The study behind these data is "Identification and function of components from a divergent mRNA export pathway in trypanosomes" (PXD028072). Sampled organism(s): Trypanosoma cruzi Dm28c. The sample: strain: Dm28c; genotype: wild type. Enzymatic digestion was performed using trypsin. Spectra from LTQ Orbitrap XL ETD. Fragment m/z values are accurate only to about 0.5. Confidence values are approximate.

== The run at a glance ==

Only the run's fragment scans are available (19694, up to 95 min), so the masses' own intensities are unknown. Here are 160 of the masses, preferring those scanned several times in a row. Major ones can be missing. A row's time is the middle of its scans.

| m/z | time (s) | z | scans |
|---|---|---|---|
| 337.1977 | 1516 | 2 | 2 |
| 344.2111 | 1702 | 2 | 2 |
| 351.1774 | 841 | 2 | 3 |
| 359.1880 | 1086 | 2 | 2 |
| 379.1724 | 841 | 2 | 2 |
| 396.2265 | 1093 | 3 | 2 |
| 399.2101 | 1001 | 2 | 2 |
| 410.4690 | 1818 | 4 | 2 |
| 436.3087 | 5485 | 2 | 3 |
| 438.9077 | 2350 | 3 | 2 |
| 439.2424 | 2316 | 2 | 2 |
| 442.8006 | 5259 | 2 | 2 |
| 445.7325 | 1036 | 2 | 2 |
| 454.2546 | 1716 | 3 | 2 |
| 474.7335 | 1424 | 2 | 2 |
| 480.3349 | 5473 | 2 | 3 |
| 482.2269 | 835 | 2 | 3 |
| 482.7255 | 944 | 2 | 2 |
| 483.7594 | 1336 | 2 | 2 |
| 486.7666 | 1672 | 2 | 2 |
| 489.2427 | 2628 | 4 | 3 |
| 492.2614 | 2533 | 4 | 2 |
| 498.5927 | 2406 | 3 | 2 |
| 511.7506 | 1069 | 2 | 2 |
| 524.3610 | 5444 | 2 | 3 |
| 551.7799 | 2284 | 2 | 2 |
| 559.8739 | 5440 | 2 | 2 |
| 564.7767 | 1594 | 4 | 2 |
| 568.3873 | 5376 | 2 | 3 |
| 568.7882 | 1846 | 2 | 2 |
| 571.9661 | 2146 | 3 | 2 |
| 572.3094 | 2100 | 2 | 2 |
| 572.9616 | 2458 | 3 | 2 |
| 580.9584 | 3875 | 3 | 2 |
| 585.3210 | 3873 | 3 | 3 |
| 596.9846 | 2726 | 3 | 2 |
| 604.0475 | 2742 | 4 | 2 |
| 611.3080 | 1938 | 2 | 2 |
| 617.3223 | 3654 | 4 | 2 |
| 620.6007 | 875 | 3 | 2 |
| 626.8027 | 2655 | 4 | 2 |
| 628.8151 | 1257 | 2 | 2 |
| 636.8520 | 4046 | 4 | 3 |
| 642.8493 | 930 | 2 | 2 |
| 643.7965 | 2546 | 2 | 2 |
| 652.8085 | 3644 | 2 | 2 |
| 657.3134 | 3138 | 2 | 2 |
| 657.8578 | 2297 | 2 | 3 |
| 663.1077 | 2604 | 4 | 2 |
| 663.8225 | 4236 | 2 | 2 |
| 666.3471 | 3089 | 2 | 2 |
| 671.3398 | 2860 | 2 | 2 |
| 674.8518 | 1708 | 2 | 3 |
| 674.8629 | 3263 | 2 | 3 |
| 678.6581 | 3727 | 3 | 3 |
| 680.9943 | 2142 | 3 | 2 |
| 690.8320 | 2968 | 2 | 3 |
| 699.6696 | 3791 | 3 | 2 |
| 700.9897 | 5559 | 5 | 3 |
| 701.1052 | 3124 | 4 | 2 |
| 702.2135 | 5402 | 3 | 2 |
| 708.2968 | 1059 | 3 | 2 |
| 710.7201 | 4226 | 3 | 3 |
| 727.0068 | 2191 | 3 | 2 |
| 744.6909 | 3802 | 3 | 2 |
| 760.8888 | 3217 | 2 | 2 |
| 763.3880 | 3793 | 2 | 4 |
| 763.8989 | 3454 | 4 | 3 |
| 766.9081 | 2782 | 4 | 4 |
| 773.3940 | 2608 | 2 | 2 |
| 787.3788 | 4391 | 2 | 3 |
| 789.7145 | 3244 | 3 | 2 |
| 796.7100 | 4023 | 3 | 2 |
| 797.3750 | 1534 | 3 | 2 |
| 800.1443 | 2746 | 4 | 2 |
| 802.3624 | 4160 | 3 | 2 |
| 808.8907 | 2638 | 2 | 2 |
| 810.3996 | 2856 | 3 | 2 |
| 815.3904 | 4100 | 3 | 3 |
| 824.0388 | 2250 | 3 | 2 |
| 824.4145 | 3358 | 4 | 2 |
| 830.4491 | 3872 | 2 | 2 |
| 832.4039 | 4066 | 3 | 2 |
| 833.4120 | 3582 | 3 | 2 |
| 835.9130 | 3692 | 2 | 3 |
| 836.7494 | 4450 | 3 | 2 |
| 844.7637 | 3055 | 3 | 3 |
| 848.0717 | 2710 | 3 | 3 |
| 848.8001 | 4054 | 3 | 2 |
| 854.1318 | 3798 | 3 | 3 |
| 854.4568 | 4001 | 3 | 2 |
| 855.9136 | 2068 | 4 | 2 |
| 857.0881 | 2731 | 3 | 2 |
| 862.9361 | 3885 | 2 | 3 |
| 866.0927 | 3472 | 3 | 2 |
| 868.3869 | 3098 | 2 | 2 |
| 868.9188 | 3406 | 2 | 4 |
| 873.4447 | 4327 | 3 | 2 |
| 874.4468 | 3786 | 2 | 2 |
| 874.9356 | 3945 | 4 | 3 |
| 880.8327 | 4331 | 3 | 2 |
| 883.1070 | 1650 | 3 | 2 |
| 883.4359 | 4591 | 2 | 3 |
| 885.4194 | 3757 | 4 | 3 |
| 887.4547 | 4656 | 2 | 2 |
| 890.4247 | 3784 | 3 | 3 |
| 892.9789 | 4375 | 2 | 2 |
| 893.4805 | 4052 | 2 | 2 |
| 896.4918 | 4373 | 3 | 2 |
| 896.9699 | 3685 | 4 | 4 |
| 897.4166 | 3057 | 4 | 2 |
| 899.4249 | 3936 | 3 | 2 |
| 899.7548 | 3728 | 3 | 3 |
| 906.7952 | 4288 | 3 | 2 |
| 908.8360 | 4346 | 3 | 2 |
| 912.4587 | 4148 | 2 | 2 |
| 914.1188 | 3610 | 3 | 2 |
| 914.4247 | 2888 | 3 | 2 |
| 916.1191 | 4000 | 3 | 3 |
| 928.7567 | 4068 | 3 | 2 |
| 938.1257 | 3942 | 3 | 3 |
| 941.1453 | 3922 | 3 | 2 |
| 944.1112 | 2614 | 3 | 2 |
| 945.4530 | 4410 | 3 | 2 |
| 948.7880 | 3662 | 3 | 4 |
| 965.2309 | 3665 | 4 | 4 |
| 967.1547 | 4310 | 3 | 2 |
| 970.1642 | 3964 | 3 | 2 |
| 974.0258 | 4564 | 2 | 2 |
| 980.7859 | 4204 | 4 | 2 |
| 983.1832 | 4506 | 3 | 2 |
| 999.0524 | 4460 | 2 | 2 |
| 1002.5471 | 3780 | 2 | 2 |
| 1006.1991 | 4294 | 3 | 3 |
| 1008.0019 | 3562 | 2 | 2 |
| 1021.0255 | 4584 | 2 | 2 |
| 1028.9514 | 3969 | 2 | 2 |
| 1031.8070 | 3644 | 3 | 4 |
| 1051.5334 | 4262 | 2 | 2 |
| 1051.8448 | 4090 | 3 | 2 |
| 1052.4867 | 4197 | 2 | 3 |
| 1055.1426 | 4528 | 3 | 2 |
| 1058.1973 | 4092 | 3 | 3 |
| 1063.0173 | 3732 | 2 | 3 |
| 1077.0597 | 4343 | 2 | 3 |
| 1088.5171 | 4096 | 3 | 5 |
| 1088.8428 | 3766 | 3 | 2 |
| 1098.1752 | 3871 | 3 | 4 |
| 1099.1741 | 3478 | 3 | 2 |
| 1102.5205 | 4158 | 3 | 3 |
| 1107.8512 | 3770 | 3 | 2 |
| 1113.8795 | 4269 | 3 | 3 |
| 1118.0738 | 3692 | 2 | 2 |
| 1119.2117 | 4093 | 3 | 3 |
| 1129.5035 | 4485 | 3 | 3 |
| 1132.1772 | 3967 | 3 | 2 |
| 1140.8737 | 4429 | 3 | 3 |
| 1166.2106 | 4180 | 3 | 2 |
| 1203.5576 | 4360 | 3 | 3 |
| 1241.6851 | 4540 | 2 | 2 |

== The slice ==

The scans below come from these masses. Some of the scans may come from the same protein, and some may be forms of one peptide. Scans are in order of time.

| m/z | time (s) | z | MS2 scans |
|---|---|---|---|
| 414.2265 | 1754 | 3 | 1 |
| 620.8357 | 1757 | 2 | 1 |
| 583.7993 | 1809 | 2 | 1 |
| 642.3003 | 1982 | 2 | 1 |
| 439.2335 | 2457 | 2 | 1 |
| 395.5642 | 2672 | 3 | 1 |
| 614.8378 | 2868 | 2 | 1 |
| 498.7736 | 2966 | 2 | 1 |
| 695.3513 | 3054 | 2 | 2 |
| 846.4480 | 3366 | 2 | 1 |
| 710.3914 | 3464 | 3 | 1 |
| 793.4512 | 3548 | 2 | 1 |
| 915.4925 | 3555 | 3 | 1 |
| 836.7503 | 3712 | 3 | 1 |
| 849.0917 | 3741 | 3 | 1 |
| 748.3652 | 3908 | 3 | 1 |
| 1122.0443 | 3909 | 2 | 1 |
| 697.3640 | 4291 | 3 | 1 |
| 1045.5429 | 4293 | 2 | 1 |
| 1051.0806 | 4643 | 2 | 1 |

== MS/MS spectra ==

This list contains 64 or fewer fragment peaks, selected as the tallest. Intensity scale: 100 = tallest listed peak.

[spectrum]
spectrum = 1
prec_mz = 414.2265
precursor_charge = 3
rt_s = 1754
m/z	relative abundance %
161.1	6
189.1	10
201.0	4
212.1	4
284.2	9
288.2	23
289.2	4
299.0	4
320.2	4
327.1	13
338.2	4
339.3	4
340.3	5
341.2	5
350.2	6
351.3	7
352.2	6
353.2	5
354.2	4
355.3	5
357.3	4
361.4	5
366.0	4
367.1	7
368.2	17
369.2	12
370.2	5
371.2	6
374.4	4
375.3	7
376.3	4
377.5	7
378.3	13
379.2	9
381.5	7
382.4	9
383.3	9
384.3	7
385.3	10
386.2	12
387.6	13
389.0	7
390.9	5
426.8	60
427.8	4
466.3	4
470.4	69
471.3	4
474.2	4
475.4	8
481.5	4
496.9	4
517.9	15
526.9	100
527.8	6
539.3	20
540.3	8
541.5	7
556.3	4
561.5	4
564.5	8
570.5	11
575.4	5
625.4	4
Explained peaks:
189.1  b2
284.2  b3-H2O
378.3  y7++
426.8  y8++
470.4  y9++
517.9  y10-H2O++
526.9  y10++
570.5  y11++
Best hit: TSLSPGSHVVTR, 99%

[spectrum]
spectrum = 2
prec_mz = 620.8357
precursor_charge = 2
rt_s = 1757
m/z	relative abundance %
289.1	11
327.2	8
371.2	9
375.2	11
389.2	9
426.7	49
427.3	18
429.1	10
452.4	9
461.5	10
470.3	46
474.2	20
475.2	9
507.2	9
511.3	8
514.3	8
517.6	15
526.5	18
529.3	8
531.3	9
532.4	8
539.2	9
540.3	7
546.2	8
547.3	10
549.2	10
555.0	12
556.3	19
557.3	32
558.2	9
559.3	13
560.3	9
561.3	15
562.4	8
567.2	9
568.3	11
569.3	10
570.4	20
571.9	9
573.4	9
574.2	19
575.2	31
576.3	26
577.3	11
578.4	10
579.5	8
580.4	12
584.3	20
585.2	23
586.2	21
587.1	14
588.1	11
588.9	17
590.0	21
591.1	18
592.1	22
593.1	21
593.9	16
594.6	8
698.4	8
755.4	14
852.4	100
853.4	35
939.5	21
Explained peaks:
371.2  b4-H2O
375.2  y3
389.2  b4
426.7  y8++
470.3  y9++
474.2  y4
475.2  y4 isotope
698.4  y6
755.4  y7
852.4  y8
853.4  y8 isotope
939.5  y9
Best hit: TSLSPGSHVVTR, 99%

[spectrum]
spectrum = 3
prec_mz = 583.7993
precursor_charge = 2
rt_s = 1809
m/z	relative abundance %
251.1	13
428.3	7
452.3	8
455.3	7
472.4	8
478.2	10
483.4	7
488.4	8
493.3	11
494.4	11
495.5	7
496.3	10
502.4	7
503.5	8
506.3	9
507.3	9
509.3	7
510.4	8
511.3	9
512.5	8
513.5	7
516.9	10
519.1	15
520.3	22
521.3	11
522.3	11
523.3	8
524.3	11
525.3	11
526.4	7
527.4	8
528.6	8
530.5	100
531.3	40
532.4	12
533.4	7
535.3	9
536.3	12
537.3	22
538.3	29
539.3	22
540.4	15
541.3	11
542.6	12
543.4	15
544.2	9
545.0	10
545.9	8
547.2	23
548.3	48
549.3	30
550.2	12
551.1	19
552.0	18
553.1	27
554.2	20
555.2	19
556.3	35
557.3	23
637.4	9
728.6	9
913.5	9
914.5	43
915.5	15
Explained peaks: none
Best hit: unidentified

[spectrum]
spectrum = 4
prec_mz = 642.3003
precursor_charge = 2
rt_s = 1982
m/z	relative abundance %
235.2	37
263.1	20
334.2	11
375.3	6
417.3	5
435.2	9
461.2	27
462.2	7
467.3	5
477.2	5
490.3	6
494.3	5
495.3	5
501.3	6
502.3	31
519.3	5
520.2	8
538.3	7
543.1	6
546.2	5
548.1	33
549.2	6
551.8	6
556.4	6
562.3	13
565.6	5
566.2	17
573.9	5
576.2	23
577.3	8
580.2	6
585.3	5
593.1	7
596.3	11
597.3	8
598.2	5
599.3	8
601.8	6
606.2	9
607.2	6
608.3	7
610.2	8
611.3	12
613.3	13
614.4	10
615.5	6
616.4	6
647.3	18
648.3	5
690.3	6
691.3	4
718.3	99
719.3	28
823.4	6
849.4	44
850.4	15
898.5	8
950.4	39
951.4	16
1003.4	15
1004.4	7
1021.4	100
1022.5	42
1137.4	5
Explained peaks:
235.2  a2
263.1  b2
334.2  b3
417.3  b4-H2O
435.2  b4
461.2  y5
462.2  y5 isotope
502.3  y11-H2O++
538.3  a5
548.1  b5-H2O
566.2  b5
576.2  y6
577.3  y6 isotope
647.3  y7
648.3  y7 isotope
690.3  b7-H2O
718.3  y8
719.3  y8 isotope
823.4  b8
849.4  y9
850.4  y9 isotope
950.4  y10
951.4  y10 isotope
1003.4  y11-H2O
1021.4  y11
1022.5  y11 isotope
1137.4  b12
Best hit: YVATMAADGGEAK, 99%

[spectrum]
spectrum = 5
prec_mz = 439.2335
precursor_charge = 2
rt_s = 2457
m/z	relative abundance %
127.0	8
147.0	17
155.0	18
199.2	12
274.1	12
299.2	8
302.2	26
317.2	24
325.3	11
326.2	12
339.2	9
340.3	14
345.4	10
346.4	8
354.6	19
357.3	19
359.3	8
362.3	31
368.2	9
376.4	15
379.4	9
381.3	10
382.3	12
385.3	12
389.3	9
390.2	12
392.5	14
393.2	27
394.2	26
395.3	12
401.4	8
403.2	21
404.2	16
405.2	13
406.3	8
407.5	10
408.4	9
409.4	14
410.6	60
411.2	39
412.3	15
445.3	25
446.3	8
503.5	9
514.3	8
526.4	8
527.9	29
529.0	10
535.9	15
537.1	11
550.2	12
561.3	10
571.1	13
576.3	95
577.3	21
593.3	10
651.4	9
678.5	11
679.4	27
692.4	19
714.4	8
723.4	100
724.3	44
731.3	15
Explained peaks:
127.0  a2
147.0  y1
155.0  b2
274.1  a3
299.2  y3-H2O
302.2  b3
317.2  y3
362.3  y6++
410.6  y7++
445.3  y4
446.3  y4 isotope
576.3  y5
577.3  y5 isotope
723.4  y6
724.3  y6 isotope
731.3  b7
Best hit: GPFMQGIK, 99%

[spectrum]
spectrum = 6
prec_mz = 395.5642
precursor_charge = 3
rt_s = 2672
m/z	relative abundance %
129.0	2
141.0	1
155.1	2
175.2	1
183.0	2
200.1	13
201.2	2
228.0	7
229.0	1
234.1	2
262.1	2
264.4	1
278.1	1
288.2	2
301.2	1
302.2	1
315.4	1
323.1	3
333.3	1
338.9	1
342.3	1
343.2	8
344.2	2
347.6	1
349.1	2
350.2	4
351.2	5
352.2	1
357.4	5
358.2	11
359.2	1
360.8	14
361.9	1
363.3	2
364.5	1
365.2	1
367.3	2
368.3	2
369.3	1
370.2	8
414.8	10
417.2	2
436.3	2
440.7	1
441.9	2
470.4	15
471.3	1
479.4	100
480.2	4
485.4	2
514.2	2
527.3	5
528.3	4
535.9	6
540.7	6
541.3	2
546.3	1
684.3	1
Explained peaks:
200.1  a2
343.2  y3
414.8  y7++
470.4  b4 or b8++
479.4  y8++
535.9  y9++
Best hit: NIEIPFKPAR, 99%

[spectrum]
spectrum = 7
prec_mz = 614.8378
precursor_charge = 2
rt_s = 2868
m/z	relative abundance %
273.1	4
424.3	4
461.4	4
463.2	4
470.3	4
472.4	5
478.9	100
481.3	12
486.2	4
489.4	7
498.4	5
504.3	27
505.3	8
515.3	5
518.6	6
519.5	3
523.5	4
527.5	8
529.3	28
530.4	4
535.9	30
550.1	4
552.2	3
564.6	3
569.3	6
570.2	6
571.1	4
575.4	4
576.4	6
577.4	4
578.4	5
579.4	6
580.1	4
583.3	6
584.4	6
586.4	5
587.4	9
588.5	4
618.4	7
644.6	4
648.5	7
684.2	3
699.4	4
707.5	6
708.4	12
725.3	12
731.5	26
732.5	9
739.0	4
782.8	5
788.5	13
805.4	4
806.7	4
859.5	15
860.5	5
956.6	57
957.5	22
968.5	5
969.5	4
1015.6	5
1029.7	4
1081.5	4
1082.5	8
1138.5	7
Explained peaks:
273.1  b3
478.9  y8++
481.3  b5-NH3
498.4  b5
504.3  y4
505.3  y4 isotope
535.9  y9++
583.3  a6
618.4  y5
708.4  b7-NH3
725.3  b7
731.5  y6
732.5  y6 isotope
805.4  b8-NH3
859.5  y7
860.5  y7 isotope
956.6  y8
957.5  y8 isotope
1082.5  b10
Best hit: TGNPQLNPFIK, 99%

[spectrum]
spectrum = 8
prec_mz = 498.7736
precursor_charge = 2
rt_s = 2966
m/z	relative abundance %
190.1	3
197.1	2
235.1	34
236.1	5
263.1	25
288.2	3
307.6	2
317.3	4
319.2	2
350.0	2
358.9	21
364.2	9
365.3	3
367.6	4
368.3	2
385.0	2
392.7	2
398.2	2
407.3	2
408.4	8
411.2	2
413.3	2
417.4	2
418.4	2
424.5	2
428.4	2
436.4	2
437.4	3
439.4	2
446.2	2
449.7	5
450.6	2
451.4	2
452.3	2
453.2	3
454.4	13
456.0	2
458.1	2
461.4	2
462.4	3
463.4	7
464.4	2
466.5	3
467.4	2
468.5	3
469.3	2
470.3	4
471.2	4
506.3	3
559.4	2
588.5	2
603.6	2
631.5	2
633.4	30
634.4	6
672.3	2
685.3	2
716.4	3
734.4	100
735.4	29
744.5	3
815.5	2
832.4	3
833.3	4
Explained peaks:
235.1  a2
263.1  b2
358.9  y6-H2O++
364.2  b3
407.3  y3
633.4  y5
634.4  y5 isotope
716.4  y6-H2O
734.4  y6
735.4  y6 isotope
832.4  b7-H2O
Best hit: YVTPELFK, 99%

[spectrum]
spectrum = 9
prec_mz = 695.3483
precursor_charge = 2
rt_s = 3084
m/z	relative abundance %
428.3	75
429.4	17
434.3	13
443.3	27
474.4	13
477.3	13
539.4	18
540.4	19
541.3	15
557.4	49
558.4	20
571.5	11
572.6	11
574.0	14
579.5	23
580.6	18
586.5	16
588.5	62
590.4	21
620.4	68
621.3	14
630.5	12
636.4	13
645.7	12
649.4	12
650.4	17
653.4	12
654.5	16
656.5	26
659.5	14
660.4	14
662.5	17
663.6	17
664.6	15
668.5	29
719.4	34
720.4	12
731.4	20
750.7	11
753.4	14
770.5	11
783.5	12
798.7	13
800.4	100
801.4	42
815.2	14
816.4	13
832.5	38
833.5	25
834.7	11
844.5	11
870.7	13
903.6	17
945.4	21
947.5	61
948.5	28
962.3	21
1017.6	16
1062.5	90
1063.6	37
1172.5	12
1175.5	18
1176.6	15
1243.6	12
Explained peaks:
428.3  y4
429.4  y4 isotope
443.3  b4
474.4  y8++
539.4  y5-H2O
540.4  y5-NH3
557.4  y5
558.4  y5 isotope
588.5  y10++
590.4  b5
783.5  y7-NH3
800.4  y7
801.4  y7 isotope
945.4  b8-NH3
947.5  y8
948.5  y8 isotope
1062.5  y9
1063.6  y9 isotope
1172.5  b10
1175.5  y10
1176.6  y10 isotope
1243.6  b11
Best hit: VDIDFNEEPIAK, 99%

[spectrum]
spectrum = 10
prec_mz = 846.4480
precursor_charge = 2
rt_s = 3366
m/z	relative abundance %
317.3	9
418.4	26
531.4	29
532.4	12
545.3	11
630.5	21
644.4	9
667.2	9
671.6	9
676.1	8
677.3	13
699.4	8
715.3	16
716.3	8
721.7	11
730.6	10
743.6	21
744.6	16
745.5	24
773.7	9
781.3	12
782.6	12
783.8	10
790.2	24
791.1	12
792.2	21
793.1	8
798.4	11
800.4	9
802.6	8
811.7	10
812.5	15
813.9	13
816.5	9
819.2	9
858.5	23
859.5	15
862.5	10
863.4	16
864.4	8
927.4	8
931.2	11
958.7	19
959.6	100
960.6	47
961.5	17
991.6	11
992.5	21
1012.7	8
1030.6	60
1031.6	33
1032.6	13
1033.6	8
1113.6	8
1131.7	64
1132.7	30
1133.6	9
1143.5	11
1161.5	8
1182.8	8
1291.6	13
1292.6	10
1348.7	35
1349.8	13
Explained peaks:
317.3  y3
418.4  y4
531.4  y5
532.4  y5 isotope
630.5  y6
644.4  b6-H2O
715.3  b7-H2O
716.3  b7-H2O isotope
743.6  y7
790.2  y15++
816.5  b8-H2O
858.5  y8
859.5  y8 isotope
959.6  y9
960.6  y9 isotope
1012.7  y10-H2O
1030.6  y10
1031.6  y10 isotope
1113.6  y11-H2O
1131.7  y11
1132.7  y11 isotope
1161.5  b11
1291.6  y12
1292.6  y12 isotope
1348.7  y13
1349.8  y13 isotope
Best hit: LTEGC(cam)TATDLVLTVAK, 99%

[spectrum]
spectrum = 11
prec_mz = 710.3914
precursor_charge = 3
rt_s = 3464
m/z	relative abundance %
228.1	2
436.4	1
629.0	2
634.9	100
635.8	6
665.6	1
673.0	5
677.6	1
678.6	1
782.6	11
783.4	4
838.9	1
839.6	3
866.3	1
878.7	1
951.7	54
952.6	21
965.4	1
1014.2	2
Explained peaks:
634.9  y17+++
673.0  y18+++
782.6  y14++
951.7  y17++
Best hit: INPQIPVELVVDHSVQVDK, 60% / other, 40%

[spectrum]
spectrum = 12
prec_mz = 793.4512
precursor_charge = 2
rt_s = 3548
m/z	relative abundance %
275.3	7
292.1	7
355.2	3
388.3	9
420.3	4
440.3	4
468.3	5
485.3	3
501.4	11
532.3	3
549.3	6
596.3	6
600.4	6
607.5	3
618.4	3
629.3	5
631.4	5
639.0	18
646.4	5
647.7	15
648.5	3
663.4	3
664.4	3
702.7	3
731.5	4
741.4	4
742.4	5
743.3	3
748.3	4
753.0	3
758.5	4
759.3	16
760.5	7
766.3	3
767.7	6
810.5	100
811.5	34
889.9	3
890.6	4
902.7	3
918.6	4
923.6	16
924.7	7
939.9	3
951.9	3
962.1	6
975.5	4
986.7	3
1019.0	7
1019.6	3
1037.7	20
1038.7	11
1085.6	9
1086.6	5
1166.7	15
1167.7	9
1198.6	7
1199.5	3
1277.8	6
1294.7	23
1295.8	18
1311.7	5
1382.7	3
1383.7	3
Explained peaks:
275.3  y3
292.1  b2
388.3  y4
420.3  b3
501.4  y5
532.3  b4-NH3
549.3  b4
600.4  y6
639.0  y12-H2O++
646.4  b5-NH3
647.7  y12++
663.4  b5
748.3  a6
758.5  b6-H2O
759.3  b6-NH3
760.5  b6-NH3 isotope
810.5  y8
811.5  y8 isotope
923.6  y9
924.7  y9 isotope
1037.7  y10
1038.7  y10 isotope
1085.6  b9
1086.6  b9 isotope
1166.7  y11
1167.7  y11 isotope
1198.6  b10
1199.5  b10 isotope
1277.8  y12-NH3
1294.7  y12
1295.8  y12 isotope
1311.7  b11
1382.7  b12
1383.7  b12 isotope
Best hit: YQQENIPLVIIAGK, 99%

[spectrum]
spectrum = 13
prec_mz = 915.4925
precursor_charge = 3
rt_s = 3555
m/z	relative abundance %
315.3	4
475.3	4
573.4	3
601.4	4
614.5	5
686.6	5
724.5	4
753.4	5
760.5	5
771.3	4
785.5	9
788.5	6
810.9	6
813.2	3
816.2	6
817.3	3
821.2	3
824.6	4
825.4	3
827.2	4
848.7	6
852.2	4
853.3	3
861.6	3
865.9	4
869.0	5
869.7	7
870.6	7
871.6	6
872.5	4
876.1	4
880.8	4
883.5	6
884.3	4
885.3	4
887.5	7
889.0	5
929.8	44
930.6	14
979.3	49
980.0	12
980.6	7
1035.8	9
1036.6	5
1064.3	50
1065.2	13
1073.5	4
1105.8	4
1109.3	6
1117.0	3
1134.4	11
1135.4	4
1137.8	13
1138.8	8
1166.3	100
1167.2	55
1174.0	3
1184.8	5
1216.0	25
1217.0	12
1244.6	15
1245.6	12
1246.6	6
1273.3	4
Explained peaks:
315.3  b3
475.3  y5
771.3  b8-NH3
785.5  y8-H2O
788.5  b8
824.6  y16++
887.5  b9
929.8  y18++
979.3  y19++
1035.8  y20++ or b20++
1064.3  y21++
1073.5  y11-NH3
1137.8  y22++
1166.3  y23++
1216.0  y24++
1244.6  y13
1245.6  y13 isotope
Best hit: SNLVGM(ox)GIVPLQFKPGESAQSLGLTGK, 99%

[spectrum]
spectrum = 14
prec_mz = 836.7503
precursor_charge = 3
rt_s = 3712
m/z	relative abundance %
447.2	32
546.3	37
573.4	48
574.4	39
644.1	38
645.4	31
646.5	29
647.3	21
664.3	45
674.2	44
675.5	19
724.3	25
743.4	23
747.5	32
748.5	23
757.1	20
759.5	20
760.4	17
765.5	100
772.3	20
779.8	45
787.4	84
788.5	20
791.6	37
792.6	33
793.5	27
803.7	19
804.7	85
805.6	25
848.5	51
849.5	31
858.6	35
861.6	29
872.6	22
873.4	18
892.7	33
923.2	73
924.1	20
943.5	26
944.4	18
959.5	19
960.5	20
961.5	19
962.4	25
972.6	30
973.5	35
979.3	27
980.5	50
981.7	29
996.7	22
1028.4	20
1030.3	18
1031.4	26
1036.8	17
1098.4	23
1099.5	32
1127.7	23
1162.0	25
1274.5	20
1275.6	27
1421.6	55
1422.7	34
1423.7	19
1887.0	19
Explained peaks:
447.2  y4
546.3  y5
644.1  y11++
664.3  b6
674.2  y6
765.5  y13++ or b7
787.4  y7
788.5  y7 isotope
858.6  y8
861.6  b15++
872.6  y15++
923.2  y16++
962.4  b9-NH3
972.6  y9
979.3  b9 or y17++
1031.4  b18++
1036.8  y18++
1162.0  y20++
Best hit: SVYSNITTINEQWNALQVNEGK, 99%

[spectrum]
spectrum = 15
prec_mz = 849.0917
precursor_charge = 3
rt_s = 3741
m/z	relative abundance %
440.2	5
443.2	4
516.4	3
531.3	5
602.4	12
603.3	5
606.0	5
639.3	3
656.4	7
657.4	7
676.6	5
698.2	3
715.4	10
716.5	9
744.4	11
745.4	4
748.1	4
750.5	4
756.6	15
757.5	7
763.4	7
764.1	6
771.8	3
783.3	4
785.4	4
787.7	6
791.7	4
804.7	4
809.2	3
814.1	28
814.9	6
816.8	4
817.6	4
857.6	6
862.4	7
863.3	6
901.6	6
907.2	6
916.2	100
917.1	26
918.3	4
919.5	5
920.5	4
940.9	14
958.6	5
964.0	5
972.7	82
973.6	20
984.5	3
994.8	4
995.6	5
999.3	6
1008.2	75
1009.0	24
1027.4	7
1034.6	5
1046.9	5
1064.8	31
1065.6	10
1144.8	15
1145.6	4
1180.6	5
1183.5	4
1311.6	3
Explained peaks:
531.3  b5
602.4  b6
603.3  b6 isotope
606.0  y12++
656.4  y13++
657.4  y7
715.4  b7
744.4  y8
745.4  y8 isotope
756.6  y15++
814.1  y16++
857.6  y9
862.4  b8
916.2  y18++
919.5  b9
972.7  y19++
1008.2  y20++
1034.6  b10
1064.8  y21++
1144.8  y22++
1311.6  y13
Best hit: DAAC(cam)LALFGDSITTDHISPAGTIAK, 99%

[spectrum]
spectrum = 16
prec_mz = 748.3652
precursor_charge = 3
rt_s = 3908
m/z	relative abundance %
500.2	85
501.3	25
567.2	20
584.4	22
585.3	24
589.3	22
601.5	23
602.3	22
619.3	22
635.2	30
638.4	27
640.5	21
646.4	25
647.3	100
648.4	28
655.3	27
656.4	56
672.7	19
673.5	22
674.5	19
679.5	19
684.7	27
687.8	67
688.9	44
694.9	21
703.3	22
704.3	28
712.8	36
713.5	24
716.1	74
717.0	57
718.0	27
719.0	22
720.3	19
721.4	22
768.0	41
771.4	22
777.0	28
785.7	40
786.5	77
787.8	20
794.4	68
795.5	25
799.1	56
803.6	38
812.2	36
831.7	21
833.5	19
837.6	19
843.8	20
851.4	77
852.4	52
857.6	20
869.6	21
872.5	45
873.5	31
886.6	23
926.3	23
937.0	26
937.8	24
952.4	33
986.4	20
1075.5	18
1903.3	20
Explained peaks:
500.2  y4
501.3  y4 isotope
585.3  b6-NH3
646.4  b13++
647.3  y5
648.4  y5 isotope
655.3  b7-H2O
672.7  y12++
687.8  b14-H2O++
777.0  y14-H2O++
785.7  y14++
794.4  y6
795.5  y6 isotope
799.1  b16++
851.4  y7
852.4  y7 isotope
872.5  b17++
952.4  y8
Best hit: ATLANMAPEYGATTGFFPIDR, 90%

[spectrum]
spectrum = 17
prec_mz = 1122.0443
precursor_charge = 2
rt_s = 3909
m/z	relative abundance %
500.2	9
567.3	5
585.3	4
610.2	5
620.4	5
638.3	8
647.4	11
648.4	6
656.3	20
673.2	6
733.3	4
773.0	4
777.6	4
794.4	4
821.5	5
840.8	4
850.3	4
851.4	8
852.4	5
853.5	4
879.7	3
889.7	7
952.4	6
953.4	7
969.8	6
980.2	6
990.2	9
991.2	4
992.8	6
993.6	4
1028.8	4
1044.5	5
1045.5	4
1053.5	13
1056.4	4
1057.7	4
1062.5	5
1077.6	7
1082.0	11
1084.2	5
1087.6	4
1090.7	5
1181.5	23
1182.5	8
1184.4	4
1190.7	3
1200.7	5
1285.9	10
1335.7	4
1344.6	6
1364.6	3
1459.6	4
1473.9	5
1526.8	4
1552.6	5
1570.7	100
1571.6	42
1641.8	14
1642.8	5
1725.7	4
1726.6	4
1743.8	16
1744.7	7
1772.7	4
Same neutral mass as scan 16, in a different charge state and at about the same time. The peaks in common include that scan's y4, y5, y6, y7 and y8.
Explained peaks:
500.2  y4
585.3  b6-NH3
647.4  y5
648.4  y5 isotope
656.3  b7-NH3
673.2  b7
794.4  y6
821.5  y15++
851.4  y7
852.4  y7 isotope
952.4  y8
1044.5  b10-H2O
1053.5  y9
1062.5  b10
1181.5  y11
1182.5  y11 isotope
1344.6  y12
1364.6  a14
1570.7  y14
1571.6  y14 isotope
1641.8  y15
1642.8  y15 isotope
1725.7  b17-H2O
1726.6  b17-H2O isotope
1743.8  b17
1744.7  b17 isotope
Best hit: ATLANMAPEYGATTGFFPIDR, 99%

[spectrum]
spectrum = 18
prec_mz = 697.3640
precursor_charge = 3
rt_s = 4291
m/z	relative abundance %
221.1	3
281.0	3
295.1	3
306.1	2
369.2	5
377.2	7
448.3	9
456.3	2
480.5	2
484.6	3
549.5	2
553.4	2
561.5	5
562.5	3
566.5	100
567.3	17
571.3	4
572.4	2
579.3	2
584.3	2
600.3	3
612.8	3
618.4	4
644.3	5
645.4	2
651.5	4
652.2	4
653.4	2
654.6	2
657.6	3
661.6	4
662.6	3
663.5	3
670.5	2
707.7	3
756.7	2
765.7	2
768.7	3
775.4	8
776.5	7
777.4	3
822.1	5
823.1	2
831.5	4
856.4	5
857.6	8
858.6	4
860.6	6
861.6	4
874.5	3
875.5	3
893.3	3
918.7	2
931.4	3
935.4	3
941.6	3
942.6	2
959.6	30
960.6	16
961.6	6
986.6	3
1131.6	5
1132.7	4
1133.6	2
Explained peaks:
306.1  y2
377.2  y3
448.3  y4
566.5  y10++
775.4  y7
860.6  b8
861.6  b8 isotope
874.5  y8
941.6  b9-H2O
942.6  b9-H2O isotope
959.6  b9
960.6  b9 isotope
1131.6  y10
1132.7  y10 isotope
Best hit: VVLQDFTGVPC(cam)VVDLAAMR, 99%

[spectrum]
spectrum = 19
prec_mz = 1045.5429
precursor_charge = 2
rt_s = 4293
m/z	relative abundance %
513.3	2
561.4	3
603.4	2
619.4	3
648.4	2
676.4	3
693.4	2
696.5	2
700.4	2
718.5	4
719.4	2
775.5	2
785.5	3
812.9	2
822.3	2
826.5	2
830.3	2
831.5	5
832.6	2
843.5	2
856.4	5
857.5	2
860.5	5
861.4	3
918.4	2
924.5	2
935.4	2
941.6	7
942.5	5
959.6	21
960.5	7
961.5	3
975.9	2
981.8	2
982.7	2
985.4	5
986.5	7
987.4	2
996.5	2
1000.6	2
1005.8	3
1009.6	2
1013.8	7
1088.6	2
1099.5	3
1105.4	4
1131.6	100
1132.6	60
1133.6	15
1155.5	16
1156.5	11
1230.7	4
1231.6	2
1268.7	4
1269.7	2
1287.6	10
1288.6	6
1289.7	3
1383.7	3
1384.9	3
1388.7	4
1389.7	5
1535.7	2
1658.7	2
Same neutral mass as scan 18, at another charge and at about the same time. Recurring here: that scan's b8, b9 and y10.
Explained peaks:
561.4  y5
676.4  y6
785.5  b7-H2O
843.5  b8-NH3
856.4  y8-H2O
860.5  b8
861.4  b8 isotope
941.6  b9-H2O
959.6  b9
960.5  b9 isotope
1131.6  y10
1132.6  y10 isotope
1230.7  y11
1231.6  y11 isotope
1287.6  y12
1288.6  y12 isotope
1388.7  y13
1535.7  y14
Best hit: VVLQDFTGVPC(cam)VVDLAAMR, 85% / other, 15%

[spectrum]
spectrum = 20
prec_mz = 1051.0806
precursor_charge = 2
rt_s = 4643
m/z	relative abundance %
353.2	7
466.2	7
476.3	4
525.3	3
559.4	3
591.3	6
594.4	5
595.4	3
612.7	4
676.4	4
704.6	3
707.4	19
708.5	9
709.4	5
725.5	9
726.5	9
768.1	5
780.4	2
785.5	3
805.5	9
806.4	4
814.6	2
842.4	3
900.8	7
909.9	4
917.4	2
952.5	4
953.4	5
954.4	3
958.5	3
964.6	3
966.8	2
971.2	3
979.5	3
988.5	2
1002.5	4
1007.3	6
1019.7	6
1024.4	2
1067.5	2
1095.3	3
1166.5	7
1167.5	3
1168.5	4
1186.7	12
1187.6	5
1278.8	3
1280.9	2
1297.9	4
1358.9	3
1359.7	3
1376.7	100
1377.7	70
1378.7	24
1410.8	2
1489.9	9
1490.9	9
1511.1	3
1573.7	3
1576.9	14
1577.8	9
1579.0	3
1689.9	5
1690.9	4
Explained peaks:
476.3  y6
525.3  b5
591.3  y7
594.4  b6-H2O
707.4  b7-H2O
725.5  b7
805.5  b8-NH3 or y9
952.5  y10
1166.5  y12
1167.5  y12 isotope
1278.8  b12-H2O
1376.7  y14
1377.7  y14 isotope
1489.9  y15
1490.9  y15 isotope
1576.9  y16
1577.8  y16 isotope
1689.9  y17
1690.9  y17 isotope
Best hit: AVLQLSLPLDVFTIDGGGGTK, 99%

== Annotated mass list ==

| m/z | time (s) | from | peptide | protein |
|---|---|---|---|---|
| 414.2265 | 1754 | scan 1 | TSLSPGSHVVTR | Aconitate hydratase (V5B6G9) |
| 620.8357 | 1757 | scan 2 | TSLSPGSHVVTR | Aconitate hydratase (V5B6G9) |
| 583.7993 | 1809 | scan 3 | not assigned | - |
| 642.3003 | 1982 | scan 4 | YVATMAADGGEAK | Aconitate hydratase (V5B6G9) |
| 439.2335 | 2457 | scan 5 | GPFMQGIK | Aconitate hydratase (V5B6G9) |
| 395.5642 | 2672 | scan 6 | NIEIPFKPAR | Aconitate hydratase (V5B6G9) |
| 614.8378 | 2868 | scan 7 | TGNPQLNPFIK | Aconitate hydratase (V5B6G9) |
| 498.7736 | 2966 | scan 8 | YVTPELFK | Aconitate hydratase (V5B6G9) |
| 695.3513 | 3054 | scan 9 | VDIDFNEEPIAK | Aconitate hydratase (V5B6G9) |
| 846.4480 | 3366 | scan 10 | LTEGC(cam)TATDLVLTVAK | Aconitate hydratase (V5B6G9) |
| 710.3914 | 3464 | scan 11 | INPQIPVELVVDHSVQVDK (uncertain) | Aconitate hydratase (V5B6G9), if the peptide is right |
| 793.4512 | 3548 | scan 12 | YQQENIPLVIIAGK | Aconitate hydratase (V5B6G9) |
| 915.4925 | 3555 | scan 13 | SNLVGM(ox)GIVPLQFKPGESAQSLGLTGK | Aconitate hydratase (V5B6G9) |
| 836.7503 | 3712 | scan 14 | SVYSNITTINEQWNALQVNEGK | Aconitate hydratase (V5B6G9) |
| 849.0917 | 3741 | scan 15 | DAAC(cam)LALFGDSITTDHISPAGTIAK | Aconitate hydratase (V5B6G9) |
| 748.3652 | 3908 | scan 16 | ATLANMAPEYGATTGFFPIDR | Aconitate hydratase (V5B6G9) |
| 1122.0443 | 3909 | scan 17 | ATLANMAPEYGATTGFFPIDR | Aconitate hydratase (V5B6G9) |
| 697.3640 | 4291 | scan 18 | VVLQDFTGVPC(cam)VVDLAAMR | Aconitate hydratase (V5B6G9) |
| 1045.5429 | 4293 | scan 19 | VVLQDFTGVPC(cam)VVDLAAMR | Aconitate hydratase (V5B6G9) |
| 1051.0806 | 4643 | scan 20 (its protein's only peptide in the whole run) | AVLQLSLPLDVFTIDGGGGTK | PhoD-like phosphatase metallophosphatase domain-containing protein (V5B6M4) (rests on one peptide) |

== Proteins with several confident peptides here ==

- Scans 1, 2, 4, 5, 6, 7, 8, 9, 10, 12, 13, 14, 15, 16, 17, 18 and 19: 14 peptides of Aconitate hydratase (TCDM_02343, V5B6G9). These scans cover residues 10-33, 85-113, 263-278, 306-326, 478-489, 575-586, 607-636, 668-692, 765-778, 792-799 and 812-838 of its 956 residues. Scan 11 may belong here too.